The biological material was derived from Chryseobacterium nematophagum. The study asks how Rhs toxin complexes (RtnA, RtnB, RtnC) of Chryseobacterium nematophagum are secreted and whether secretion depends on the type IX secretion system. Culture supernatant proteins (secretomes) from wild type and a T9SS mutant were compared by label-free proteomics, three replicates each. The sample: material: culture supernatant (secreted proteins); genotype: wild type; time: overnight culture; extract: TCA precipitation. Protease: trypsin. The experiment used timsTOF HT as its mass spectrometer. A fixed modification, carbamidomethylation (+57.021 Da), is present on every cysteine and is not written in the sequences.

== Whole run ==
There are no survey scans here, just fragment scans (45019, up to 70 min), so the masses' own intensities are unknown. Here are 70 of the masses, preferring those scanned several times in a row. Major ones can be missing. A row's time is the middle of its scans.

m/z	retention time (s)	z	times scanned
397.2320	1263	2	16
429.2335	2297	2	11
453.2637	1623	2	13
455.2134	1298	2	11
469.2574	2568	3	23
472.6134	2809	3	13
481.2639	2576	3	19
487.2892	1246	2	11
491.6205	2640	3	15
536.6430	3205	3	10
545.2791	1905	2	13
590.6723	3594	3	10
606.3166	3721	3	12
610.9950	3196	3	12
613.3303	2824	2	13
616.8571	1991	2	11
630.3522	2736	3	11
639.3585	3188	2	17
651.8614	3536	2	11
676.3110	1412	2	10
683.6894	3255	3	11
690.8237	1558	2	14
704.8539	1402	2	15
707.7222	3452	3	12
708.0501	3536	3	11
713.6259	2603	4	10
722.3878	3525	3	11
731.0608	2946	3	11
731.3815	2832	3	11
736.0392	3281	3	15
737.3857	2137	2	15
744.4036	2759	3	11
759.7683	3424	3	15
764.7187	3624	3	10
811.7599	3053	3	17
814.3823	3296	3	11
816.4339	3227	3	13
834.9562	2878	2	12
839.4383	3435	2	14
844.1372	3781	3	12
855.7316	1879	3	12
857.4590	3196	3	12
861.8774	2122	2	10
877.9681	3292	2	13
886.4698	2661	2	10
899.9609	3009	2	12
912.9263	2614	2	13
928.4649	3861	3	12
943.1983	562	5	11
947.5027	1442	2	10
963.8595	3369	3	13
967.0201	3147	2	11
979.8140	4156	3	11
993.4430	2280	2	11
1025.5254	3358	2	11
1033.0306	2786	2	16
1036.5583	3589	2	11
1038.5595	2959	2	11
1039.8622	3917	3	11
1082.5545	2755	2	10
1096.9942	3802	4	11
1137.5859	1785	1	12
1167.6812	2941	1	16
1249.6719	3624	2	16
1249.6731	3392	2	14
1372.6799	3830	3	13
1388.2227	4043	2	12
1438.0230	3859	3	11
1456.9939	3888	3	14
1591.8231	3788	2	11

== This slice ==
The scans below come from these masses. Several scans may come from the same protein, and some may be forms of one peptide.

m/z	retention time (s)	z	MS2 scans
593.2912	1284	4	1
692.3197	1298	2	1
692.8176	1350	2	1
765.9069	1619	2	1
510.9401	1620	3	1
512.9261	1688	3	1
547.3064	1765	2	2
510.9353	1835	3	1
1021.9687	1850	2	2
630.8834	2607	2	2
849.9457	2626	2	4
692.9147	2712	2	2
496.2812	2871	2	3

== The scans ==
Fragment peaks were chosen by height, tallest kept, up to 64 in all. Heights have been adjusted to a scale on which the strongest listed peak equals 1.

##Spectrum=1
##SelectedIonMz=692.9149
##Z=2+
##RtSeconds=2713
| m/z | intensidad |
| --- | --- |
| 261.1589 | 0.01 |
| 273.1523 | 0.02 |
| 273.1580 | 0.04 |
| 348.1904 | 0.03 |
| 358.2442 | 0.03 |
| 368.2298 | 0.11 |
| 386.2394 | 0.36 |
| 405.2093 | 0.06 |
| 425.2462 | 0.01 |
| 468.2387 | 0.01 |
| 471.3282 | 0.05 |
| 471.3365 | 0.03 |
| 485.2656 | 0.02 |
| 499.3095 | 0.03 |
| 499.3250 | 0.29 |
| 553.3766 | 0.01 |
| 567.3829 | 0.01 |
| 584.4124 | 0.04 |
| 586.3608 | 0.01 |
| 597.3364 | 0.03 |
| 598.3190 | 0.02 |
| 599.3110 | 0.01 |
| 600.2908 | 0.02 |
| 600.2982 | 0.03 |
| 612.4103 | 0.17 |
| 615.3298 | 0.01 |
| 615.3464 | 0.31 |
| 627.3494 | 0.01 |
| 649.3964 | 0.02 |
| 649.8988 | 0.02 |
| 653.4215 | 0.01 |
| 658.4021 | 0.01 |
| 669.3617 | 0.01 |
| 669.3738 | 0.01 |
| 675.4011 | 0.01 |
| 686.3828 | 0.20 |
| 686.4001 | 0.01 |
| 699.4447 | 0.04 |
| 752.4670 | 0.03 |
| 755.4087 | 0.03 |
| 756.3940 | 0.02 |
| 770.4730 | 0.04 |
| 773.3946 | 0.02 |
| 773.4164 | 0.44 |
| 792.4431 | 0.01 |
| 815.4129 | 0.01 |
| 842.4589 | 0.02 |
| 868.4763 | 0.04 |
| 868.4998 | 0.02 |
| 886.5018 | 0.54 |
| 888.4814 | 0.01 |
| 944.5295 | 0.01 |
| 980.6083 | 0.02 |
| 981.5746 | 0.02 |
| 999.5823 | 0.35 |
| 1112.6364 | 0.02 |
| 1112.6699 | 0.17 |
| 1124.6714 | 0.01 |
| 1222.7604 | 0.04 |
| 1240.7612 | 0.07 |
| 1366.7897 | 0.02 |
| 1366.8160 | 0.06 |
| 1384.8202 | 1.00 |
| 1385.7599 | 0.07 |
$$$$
Possible peptides:
- SLGKILNTIQQVA, probability 90%
Fragment assignments: 358.2442: a4, 368.2298: b4-H2O, 386.2394: b4, 471.3282: a5, 499.3250: b5, 584.4124: a6, 612.4103: b6, 649.3964: y12++, 649.8988: y12++ iso1, 755.4087: y7-H2O, 756.3940: y7-NH3, 773.4164: y7, 886.5018: y8, 981.5746: y9-H2O, 999.5823: y9, 1384.8202: precursor

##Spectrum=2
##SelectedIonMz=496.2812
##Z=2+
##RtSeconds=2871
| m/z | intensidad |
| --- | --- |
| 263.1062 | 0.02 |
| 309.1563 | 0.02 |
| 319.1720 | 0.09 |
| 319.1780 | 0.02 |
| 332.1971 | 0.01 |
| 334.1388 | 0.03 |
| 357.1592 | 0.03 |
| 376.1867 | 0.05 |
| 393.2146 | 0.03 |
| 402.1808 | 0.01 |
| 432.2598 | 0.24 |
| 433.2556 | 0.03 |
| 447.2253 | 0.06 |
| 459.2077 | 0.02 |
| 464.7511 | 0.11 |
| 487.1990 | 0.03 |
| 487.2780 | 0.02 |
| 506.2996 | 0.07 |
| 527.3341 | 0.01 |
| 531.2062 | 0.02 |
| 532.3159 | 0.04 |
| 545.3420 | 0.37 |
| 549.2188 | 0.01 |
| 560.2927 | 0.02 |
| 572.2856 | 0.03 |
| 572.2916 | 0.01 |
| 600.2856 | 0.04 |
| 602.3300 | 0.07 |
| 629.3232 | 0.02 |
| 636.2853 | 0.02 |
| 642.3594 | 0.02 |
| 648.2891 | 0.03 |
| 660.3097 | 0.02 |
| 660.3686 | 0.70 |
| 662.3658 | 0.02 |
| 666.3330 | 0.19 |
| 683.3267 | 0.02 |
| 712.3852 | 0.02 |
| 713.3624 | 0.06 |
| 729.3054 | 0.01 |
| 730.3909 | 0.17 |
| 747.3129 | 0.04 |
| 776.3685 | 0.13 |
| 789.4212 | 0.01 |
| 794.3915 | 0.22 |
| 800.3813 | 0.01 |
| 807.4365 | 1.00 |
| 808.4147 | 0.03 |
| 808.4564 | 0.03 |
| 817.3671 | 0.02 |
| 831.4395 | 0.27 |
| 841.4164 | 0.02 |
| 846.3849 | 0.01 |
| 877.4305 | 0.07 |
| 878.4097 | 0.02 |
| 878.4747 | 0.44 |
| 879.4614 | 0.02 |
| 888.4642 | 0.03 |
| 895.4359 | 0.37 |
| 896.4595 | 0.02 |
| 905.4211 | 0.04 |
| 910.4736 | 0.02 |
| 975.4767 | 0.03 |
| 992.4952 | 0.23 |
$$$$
Possible peptides:
- LAFDLLSGR, probability 99%
Fragment assignments: 319.1720: y3, 332.1971: b3, 334.1388: int(AFD), 376.1867: int(FDL), 432.2598: y4, 447.2253: b4, 487.2780: precursor-H2O++, 527.3341: y5-H2O, 545.3420: y5, 642.3594: y6-H2O, 660.3686: y6, 789.4212: y7-H2O, 807.4365: y7, 878.4747: y8

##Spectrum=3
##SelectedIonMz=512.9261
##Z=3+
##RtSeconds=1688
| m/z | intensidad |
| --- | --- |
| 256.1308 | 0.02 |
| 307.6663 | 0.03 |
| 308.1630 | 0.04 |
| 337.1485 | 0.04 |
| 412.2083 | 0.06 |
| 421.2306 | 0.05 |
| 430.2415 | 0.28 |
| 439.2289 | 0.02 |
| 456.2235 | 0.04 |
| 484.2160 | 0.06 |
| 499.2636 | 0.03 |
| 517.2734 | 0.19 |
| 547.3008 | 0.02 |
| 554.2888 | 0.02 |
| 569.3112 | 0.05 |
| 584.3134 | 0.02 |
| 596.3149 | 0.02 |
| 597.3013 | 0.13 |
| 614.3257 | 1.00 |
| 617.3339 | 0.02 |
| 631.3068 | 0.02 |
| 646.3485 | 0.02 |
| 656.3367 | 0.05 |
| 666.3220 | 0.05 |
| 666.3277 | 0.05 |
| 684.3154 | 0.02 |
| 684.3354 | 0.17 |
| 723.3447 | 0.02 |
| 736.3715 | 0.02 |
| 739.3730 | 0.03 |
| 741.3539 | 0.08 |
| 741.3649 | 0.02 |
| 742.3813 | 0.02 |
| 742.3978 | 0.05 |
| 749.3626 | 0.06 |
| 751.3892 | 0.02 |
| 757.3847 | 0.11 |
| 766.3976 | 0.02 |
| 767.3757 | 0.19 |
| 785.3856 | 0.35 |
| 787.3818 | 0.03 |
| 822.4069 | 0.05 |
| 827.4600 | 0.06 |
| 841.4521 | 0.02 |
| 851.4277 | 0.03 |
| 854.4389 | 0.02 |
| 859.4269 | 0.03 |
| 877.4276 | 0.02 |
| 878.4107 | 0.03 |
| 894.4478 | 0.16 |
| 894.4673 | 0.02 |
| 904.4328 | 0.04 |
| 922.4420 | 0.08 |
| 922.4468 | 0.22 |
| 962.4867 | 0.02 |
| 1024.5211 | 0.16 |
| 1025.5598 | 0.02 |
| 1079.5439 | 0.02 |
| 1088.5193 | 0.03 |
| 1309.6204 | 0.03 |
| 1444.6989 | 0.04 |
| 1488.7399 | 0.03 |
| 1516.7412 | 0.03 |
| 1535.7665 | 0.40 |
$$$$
Possible peptides:
- [Gln->pyro-Glu]-QPEFLSTHPSPGTR, probability 90%
Fragment assignments: 256.1308: int(PGT), 307.6663: y6++, 430.2415: y4, 439.2289: int(LSTH), 499.2636: y5-H2O, 517.2734: y5, 596.3149: y6-H2O, 597.3013: y6-NH3, 614.3257: y6, 751.3892: y7, 922.4420: y9-NH3

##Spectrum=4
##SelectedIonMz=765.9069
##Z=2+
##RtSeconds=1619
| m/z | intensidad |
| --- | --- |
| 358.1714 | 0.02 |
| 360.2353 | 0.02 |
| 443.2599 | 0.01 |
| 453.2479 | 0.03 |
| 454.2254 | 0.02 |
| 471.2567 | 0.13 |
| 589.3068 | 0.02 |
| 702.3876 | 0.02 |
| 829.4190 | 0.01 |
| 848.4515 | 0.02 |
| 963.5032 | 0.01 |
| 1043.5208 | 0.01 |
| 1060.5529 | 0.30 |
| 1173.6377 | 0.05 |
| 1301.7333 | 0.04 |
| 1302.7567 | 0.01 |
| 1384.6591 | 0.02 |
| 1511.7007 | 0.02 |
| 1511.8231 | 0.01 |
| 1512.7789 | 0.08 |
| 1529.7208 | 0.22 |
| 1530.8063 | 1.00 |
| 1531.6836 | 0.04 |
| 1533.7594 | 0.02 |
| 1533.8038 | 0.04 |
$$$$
Possible peptides:
- NDKLPNFLNDKGR, probability 99%
Fragment assignments: 358.1714: b3, 360.2353: y3, 443.2599: a4, 453.2479: b4-H2O, 454.2254: b4-NH3, 471.2567: b4, 589.3068: y5, 702.3876: y6, 829.4190: b7, 963.5032: y8, 1043.5208: y9-NH3, 1060.5529: y9, 1173.6377: y10, 1301.7333: y11, 1530.8063: precursor

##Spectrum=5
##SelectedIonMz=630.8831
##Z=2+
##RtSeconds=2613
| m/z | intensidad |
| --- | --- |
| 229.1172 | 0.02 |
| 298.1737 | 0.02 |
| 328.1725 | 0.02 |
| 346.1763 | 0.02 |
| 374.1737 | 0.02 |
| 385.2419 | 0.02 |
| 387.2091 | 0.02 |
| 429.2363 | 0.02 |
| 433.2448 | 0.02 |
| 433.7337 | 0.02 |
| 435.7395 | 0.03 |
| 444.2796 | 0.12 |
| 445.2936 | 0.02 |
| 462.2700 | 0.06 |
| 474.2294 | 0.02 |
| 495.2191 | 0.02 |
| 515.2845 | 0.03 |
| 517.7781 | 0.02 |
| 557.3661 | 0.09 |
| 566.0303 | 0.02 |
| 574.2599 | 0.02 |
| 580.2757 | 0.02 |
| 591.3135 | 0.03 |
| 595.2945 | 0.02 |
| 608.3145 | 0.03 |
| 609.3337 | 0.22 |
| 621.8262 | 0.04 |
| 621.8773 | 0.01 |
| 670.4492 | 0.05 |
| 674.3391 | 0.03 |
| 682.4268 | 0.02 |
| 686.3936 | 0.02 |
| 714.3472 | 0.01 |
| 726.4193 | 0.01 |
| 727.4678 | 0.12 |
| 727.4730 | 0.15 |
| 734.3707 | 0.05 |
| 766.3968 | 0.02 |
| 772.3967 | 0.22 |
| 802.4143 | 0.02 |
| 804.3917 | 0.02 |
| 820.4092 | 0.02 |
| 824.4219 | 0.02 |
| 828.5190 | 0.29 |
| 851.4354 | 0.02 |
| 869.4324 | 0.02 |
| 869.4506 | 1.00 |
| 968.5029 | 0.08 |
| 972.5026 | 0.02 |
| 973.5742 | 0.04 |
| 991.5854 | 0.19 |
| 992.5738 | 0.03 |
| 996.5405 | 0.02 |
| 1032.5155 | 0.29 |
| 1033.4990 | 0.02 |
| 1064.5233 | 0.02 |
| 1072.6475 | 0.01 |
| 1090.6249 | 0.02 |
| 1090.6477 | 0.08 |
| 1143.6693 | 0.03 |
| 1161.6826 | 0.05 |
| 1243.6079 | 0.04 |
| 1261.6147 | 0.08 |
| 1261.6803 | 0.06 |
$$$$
Possible peptides:
- VAVYTGILPVTK, probability 99%
Fragment assignments: 298.1737: int(PVT), 385.2419: int(TGIL), 433.2448: b4, 444.2796: y4, 557.3661: y5, 591.3135: b6, 621.8773: precursor-H2O++, 670.4492: y6, 686.3936: b7-H2O, 727.4730: y7, 828.5190: y8, 973.5742: y9-H2O, 991.5854: y9, 1072.6475: y10-H2O, 1090.6477: y10, 1143.6693: y11-H2O, 1161.6826: y11
Likely interfering peptide: EVYPYFSLSR, 2+, precursor 630.82. Ions: 229.1172: b2, 462.2700: y4, 609.3337: y5, 772.3967: y6, 869.4506: y7, 1032.5155: y8

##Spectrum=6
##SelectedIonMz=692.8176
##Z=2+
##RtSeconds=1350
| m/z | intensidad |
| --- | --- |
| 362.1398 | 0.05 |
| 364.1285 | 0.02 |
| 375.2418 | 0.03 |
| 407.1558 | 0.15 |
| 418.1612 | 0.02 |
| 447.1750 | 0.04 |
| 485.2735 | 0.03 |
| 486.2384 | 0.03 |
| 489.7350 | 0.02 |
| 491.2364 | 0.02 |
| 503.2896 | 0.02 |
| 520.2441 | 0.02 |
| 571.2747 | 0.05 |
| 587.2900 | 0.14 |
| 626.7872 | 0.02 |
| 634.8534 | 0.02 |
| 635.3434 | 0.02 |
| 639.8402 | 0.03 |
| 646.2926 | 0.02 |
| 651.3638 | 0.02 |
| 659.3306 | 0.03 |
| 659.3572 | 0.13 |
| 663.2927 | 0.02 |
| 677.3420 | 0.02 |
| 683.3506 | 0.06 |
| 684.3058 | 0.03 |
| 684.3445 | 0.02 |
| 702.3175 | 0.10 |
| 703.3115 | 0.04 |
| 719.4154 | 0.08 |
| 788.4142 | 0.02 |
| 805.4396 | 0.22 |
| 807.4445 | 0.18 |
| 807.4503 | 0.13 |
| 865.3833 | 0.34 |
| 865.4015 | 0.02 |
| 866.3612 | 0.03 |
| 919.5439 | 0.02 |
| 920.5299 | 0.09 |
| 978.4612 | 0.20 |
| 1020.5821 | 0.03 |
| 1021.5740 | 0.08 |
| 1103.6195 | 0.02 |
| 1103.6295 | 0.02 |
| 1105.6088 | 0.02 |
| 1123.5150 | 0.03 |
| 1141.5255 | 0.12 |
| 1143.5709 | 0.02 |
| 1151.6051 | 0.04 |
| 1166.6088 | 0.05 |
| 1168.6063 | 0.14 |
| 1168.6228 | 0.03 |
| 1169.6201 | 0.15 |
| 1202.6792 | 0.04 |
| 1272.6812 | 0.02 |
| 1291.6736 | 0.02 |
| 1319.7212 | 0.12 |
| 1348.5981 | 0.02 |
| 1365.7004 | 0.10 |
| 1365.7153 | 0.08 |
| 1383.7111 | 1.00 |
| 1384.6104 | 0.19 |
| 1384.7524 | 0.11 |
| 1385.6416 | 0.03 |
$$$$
Possible peptides:
- NQ[Deamidated]YLYDTSHSR, probability 65%
- N[Deamidated]QYLYDTSHSR, probability 30%
The peaks do not settle the modification site.
Fragment assignments (best match): 407.1558: b3, 486.2384: y4, 489.7350: y8++, 520.2441: b4, 571.2747: y9++, 587.2900: y5, 626.7872: y10-H2O++, 684.3058: precursor-NH3++, 702.3175: y6, 865.3833: y7, 978.4612: y8, 1123.5150: y9-H2O, 1141.5255: y9, 1384.6104: precursor

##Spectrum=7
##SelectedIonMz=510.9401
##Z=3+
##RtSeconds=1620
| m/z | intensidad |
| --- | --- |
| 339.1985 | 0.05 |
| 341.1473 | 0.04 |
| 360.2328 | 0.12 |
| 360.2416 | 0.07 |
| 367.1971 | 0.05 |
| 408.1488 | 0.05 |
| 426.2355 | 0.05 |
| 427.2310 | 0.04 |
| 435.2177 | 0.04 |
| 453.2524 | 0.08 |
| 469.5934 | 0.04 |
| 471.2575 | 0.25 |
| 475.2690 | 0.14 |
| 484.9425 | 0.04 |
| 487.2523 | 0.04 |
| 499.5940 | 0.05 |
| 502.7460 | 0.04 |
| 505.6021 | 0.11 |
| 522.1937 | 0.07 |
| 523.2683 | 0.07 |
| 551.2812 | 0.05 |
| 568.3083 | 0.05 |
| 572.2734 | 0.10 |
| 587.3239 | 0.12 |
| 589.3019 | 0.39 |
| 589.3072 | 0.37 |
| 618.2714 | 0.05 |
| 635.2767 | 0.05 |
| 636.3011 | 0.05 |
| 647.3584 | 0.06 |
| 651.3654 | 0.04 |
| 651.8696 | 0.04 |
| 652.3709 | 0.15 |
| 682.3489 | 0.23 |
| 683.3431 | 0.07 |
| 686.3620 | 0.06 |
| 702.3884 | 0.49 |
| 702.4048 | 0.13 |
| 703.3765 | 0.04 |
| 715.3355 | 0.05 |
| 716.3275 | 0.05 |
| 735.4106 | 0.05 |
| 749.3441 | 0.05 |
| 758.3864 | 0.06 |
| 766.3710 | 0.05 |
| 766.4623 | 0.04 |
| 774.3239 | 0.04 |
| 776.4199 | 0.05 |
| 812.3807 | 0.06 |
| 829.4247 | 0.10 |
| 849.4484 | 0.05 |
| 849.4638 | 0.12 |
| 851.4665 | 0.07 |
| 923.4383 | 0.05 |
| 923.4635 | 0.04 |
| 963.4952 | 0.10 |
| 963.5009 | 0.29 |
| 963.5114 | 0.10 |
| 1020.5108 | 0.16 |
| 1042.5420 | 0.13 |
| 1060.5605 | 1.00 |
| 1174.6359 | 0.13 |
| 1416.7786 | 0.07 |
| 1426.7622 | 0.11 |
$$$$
The same neutral mass as scan 4, at another charge and at about the same time. Shared peaks include that scan's b4, b7, y3, y5, y6, y8 and y9.
Possible peptides:
- NDKLPNFLNDKGR, probability 99%
Fragment assignments: 341.1473: b3-NH3, 360.2328: y3, 453.2524: b4-H2O, 471.2575: b4, 475.2690: y4, 551.2812: b5-NH3, 568.3083: b5, 572.2734: y5-NH3, 587.3239: y10++, 589.3072: y5, 651.3654: y11++, 651.8696: y11++ iso1, 682.3489: b6, 702.3884: y6, 812.3807: b7-NH3, 829.4247: b7, 849.4638: y7, 963.5009: y8, 1042.5420: y9-H2O, 1060.5605: y9, 1416.7786: y12

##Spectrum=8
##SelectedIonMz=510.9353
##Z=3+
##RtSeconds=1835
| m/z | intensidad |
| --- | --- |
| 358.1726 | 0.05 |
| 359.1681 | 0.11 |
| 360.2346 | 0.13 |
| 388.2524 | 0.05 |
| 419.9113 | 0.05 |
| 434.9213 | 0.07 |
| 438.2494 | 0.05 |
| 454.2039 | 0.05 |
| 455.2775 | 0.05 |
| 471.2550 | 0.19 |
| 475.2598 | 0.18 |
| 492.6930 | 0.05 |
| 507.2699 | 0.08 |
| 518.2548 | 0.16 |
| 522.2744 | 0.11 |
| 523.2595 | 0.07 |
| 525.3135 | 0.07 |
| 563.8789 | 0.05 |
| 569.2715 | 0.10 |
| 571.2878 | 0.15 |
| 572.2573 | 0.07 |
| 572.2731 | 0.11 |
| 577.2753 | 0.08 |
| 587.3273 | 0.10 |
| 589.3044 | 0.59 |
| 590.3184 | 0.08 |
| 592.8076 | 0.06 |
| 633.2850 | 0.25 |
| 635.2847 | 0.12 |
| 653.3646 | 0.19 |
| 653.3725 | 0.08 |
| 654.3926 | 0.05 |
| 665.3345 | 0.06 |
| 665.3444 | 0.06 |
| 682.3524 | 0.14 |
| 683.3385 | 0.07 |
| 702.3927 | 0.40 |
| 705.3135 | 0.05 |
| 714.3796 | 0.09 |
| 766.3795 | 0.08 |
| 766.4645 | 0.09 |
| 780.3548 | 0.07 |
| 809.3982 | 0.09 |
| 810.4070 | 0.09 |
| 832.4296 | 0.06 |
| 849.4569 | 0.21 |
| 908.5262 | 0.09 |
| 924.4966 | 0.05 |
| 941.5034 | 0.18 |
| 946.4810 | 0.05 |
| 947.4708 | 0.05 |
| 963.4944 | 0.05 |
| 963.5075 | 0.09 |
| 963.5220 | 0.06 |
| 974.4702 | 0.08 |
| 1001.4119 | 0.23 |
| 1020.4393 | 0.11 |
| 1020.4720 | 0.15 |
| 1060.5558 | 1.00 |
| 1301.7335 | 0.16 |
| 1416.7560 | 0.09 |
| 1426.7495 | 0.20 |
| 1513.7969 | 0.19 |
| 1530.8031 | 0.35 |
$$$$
Same precursor as scan 7, but 4 min later. Recurring here: that scan's y4, y5, y6, y7, y8, y9, y10++ and y12.
Possible peptides:
- NDKLPNFLNDKGR, probability 99%
Fragment assignments: 358.1726: b3, 359.1681: int(PNF), 360.2346: y3, 471.2550: b4, 475.2598: y4, 571.2878: y5-H2O, 572.2731: y5-NH3, 587.3273: y10++, 589.3044: y5, 682.3524: b6, 702.3927: y6, 832.4296: y7-NH3, 849.4569: y7, 924.4966: b8-H2O, 946.4810: y8-NH3, 963.4944: y8, 1060.5558: y9, 1301.7335: y11, 1416.7560: y12, 1530.8031: precursor

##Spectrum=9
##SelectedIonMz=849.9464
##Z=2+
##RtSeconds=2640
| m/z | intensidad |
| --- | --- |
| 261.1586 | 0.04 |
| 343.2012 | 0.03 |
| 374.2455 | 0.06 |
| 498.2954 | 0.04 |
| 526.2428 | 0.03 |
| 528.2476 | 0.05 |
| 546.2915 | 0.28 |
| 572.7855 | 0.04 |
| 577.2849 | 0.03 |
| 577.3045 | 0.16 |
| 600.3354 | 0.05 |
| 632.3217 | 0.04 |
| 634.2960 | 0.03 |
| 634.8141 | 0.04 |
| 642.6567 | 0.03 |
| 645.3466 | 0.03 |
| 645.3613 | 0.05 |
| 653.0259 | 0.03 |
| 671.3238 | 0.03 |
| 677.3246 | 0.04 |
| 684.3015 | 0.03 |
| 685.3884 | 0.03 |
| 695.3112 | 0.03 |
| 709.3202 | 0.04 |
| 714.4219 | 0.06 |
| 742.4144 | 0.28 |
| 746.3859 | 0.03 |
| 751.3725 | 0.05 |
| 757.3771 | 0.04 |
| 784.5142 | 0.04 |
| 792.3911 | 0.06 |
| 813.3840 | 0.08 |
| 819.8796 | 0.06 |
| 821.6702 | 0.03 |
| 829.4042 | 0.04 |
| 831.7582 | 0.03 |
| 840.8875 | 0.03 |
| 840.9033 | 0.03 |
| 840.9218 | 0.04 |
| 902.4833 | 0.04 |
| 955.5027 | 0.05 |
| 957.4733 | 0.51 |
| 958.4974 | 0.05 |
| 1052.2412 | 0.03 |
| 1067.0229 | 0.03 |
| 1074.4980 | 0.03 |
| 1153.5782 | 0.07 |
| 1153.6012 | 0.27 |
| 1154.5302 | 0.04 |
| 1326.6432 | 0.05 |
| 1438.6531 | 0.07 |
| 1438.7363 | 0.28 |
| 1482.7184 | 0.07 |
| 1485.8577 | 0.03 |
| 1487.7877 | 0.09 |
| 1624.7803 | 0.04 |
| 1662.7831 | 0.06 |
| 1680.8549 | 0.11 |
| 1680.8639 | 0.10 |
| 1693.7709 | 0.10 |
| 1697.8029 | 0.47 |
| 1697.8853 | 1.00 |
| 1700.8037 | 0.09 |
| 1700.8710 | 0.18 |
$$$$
Possible peptides:
- FLLGDPVPNSNQEIR, probability 90%
Fragment assignments: 261.1586: b2, 374.2455: b3, 546.2915: b5, 577.3045: y10++, 634.8141: y11++, 714.4219: a7, 742.4144: b7, 746.3859: y6, 957.4733: y8, 1153.6012: y10, 1438.7363: y13

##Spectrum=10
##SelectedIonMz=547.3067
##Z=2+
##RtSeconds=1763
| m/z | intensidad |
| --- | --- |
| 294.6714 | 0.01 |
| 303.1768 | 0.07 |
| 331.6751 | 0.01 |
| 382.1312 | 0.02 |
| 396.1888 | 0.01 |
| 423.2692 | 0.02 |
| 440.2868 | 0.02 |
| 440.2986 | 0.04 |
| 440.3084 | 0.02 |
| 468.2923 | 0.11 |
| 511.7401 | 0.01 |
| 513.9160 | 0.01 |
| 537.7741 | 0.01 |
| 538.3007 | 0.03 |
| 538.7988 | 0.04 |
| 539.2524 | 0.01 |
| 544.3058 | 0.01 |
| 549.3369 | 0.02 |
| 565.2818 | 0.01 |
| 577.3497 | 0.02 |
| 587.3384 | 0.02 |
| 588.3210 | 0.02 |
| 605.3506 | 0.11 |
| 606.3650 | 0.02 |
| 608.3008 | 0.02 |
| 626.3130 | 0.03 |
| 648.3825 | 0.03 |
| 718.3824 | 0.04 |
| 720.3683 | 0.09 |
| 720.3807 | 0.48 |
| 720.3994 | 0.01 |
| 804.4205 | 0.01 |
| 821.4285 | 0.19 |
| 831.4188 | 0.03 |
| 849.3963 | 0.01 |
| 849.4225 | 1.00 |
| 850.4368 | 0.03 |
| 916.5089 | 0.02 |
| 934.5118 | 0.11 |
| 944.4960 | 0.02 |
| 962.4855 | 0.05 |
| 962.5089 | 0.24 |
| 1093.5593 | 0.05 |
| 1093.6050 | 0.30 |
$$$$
Possible peptides:
- RPTIHDELL, probability 99%
Fragment assignments: 294.6714: b5-NH3++, 303.1768: b5++, 440.2986: a4, 468.2923: b4, 538.3007: precursor-H2O++, 538.7988: precursor-NH3++, 587.3384: b5-H2O, 588.3210: b5-NH3, 605.3506: b5, 608.3008: y5-H2O, 626.3130: y5, 720.3807: b6, 821.4285: a7, 831.4188: b7-H2O, 849.4225: b7, 934.5118: a8, 944.4960: b8-H2O, 962.5089: b8, 1093.6050: precursor

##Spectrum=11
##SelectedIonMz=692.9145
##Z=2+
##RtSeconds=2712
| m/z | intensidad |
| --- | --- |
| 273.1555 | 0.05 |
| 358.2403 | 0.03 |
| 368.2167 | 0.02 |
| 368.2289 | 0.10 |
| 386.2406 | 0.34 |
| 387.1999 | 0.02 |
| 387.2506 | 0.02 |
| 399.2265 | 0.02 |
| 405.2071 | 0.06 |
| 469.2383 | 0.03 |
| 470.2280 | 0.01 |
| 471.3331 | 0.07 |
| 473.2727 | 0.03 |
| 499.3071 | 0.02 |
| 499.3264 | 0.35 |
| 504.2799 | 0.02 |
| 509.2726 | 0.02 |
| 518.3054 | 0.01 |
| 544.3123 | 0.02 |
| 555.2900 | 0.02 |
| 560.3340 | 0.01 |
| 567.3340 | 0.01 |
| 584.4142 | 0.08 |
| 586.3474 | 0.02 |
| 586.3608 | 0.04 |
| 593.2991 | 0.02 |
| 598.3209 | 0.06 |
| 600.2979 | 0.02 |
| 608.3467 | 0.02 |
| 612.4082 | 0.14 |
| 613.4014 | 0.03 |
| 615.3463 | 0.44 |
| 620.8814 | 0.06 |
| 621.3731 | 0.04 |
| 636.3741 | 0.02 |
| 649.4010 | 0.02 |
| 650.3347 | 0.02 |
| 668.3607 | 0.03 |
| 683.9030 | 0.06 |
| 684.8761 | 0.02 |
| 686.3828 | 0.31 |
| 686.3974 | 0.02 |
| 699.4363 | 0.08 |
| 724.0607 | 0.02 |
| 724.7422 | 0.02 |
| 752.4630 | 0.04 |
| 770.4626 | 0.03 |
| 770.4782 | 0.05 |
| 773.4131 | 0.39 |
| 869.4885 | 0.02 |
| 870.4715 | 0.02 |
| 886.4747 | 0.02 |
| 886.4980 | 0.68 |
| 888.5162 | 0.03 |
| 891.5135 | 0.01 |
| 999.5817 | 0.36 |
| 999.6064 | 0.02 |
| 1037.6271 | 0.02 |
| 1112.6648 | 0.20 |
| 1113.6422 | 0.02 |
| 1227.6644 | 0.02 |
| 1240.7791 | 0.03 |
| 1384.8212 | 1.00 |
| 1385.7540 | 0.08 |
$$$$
Same precursor as scan 1 and at about the same time. Shared peaks include scan 1's b4, b5, b6, y7, y8, y9 and y12++.
Possible peptides:
- SLGKILNTIQQVA, probability 90%
Fragment assignments: 368.2289: b4-H2O, 386.2406: b4, 499.3264: b5, 584.4142: a6, 612.4082: b6, 649.4010: y12++, 683.9030: precursor-H2O++, 773.4131: y7, 886.4980: y8, 999.5817: y9, 1384.8212: precursor

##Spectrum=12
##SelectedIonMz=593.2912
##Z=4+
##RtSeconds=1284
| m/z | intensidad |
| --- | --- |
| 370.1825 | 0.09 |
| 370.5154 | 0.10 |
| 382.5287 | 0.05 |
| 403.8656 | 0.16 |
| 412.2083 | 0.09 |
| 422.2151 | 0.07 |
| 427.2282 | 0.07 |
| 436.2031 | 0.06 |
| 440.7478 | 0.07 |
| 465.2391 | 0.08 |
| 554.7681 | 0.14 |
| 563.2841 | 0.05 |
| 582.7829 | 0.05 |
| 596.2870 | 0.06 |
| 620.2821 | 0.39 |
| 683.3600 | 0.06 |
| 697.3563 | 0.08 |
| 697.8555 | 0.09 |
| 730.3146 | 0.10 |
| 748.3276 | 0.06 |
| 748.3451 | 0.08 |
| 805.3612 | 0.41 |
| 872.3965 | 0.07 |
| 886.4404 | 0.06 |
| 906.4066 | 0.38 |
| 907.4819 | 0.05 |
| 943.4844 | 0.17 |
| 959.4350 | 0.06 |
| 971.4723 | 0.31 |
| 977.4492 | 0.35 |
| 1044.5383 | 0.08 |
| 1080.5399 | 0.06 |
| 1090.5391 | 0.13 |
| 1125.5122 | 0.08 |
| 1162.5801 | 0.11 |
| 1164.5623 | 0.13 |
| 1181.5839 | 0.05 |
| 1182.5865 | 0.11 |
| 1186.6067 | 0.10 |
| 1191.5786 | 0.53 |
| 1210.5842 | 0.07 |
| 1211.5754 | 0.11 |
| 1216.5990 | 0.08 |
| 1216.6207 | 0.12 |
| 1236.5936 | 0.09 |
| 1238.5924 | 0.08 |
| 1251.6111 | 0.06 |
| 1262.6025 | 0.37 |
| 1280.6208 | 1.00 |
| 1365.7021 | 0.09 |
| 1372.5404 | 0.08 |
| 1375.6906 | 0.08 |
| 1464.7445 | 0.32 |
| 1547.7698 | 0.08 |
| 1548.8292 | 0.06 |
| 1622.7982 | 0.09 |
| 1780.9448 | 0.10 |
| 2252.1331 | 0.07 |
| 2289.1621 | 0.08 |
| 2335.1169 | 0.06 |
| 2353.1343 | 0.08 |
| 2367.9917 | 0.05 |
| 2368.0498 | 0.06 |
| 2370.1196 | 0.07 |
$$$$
Possible peptides:
- RREGM[Oxidation]EPVHTAIATGQGCEVR, probability 99%
Fragment assignments: 370.1825: b9+++, 370.5154: b9+++ iso1, 403.8656: b10+++, 465.2391: b12+++, 554.7681: b9++, 596.2870: b10-H2O++, 620.2821: y5, 697.3563: b12++, 697.8555: b12++ iso1, 748.3451: y6, 805.3612: y7, 872.3965: b7, 906.4066: y8, 907.4819: b8-CH4SO, 943.4844: a8, 959.4350: y9-H2O, 971.4723: b8, 977.4492: y9, 1044.5383: b9-CH4SO, 1090.5391: y10, 1191.5786: b10-H2O, 1216.6207: b11-CH4SO, 1262.6025: y12, 1280.6208: b11, 1375.6906: b12-H2O, 1464.7445: b13, 1547.7698: b14-H2O, 1622.7982: b15

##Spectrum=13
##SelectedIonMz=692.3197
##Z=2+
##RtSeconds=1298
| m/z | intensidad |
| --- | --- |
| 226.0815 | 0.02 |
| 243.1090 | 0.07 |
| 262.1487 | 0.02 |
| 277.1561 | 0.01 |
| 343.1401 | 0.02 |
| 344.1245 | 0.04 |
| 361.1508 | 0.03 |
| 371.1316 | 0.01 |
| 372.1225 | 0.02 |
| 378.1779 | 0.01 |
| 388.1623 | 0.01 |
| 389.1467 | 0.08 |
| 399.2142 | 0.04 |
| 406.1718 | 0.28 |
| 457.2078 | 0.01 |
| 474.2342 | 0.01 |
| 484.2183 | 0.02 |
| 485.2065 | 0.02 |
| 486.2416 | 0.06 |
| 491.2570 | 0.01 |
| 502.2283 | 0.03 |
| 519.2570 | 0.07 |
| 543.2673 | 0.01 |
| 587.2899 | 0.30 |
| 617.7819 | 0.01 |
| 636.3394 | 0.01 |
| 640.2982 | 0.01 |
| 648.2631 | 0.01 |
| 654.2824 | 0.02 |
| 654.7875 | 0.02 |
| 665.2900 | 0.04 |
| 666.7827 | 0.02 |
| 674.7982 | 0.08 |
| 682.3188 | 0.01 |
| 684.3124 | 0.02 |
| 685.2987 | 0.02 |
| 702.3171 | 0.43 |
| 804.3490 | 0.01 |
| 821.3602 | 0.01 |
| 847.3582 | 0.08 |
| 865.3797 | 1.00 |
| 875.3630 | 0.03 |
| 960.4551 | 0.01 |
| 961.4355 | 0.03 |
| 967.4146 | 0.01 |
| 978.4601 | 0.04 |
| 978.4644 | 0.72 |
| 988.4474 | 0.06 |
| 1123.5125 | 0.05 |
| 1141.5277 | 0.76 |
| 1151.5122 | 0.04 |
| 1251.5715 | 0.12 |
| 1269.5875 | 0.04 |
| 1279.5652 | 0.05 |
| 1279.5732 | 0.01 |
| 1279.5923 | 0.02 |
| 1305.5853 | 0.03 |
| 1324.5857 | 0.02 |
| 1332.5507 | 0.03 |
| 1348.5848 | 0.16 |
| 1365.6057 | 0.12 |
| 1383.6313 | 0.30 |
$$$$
Possible peptides:
- NQYLYDTSHSR, probability 99%
Fragment assignments: 226.0815: b2-NH3, 243.1090: b2, 262.1487: y2, 277.1561: int(YL), 378.1779: a3, 388.1623: b3-H2O, 389.1467: b3-NH3, 399.2142: y3, 406.1718: b3, 486.2416: y4, 502.2283: b4-NH3, 519.2570: b4, 587.2899: y5, 665.2900: b5-NH3, 682.3188: b5, 684.3124: y6-H2O, 702.3171: y6, 865.3797: y7, 960.4551: y8-H2O, 961.4355: y8-NH3, 967.4146: b8-H2O, 978.4644: y8, 1123.5125: y9-H2O, 1141.5277: y9, 1251.5715: y10-H2O, 1269.5875: y10, 1383.6313: precursor

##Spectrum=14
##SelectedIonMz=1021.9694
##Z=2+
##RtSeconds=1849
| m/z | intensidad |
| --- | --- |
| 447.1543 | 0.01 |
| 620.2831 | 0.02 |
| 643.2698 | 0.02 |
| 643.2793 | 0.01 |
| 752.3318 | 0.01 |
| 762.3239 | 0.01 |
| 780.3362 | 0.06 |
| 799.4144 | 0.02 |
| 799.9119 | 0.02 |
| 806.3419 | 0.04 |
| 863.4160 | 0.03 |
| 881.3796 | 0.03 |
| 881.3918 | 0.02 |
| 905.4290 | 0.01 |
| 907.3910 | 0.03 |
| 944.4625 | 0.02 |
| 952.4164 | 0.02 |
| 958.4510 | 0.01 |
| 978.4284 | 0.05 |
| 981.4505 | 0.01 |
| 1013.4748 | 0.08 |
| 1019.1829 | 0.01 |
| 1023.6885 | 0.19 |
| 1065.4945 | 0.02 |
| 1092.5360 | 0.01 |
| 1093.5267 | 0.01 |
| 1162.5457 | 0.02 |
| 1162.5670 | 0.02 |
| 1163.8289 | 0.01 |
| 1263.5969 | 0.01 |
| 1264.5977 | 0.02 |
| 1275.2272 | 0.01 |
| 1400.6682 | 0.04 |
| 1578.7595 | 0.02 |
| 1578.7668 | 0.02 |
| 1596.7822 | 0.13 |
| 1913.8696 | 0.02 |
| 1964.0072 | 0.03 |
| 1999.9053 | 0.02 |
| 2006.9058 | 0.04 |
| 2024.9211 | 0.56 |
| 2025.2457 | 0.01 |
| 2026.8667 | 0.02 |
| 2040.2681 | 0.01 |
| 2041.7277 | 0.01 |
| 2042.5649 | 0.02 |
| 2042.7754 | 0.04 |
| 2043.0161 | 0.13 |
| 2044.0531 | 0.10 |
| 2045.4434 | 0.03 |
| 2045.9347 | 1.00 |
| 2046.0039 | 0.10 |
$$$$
Possible peptides:
- EGMEPVHTAIATGQ[Deamidated]GCEVR, probability 95%
Fragment assignments: 447.1543: b4, 620.2831: y5, 643.2793: b6, 762.3239: b7-H2O, 780.3362: b7, 806.3419: y7, 863.4160: y16++, 881.3796: b8, 907.3910: y8, 952.4164: b9, 978.4284: y9, 1065.4945: b10, 1162.5457: y11, 1263.5969: y12, 1264.5977: y12 iso1, 1400.6682: y13, 1578.7668: y15-H2O, 1596.7822: y15, 1913.8696: y18

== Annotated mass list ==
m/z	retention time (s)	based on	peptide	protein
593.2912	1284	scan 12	RREGM[Oxidation]EPVHTAIATGQGCEVR	CHAP domain-containing protein (A0A3M7L8V7)
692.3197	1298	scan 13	NQYLYDTSHSR	CHAP domain-containing protein (A0A3M7L8V7)
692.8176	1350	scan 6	NQ[Deamidated]YLYDTSHSR (site uncertain)	CHAP domain-containing protein (A0A3M7L8V7)
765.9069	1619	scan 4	NDKLPNFLNDKGR	CHAP domain-containing protein (A0A3M7L8V7)
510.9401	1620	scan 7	NDKLPNFLNDKGR	CHAP domain-containing protein (A0A3M7L8V7)
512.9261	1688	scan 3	[Gln->pyro-Glu]-QPEFLSTHPSPGTR	M48 family peptidase (A0A3M7LD31)
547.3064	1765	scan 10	RPTIHDELL	CHAP domain-containing protein (A0A3M7L8V7)
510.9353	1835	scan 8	NDKLPNFLNDKGR	CHAP domain-containing protein (A0A3M7L8V7)
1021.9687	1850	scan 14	EGMEPVHTAIATGQ[Deamidated]GCEVR	CHAP domain-containing protein (A0A3M7L8V7)
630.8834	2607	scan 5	VAVYTGILPVTK	M48 family peptidase (A0A3M7LD31)
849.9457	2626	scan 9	FLLGDPVPNSNQEIR	CHAP domain-containing protein (A0A3M7L8V7)
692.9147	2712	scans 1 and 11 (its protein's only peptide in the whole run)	SLGKILNTIQQVA	Uncharacterized protein (A0A3M7LBT1) (rests on one peptide)
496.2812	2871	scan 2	LAFDLLSGR	CHAP domain-containing protein (A0A3M7L8V7)

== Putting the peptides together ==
- Scans 2, 4, 6, 7, 8, 9, 10, 12, 13 and 14: 7 peptides of CHAP domain-containing protein (D1632_15870, A0A3M7L8V7). These scans cover residues 48-60, 73-81, 101-126, 146-166 and 211-219 of its 219 residues.
- Scans 3 and 5: 2 peptides of M48 family peptidase (D1632_01160, A0A3M7LD31). These scans cover residues 114-125 and 233-246 of its 268 residues.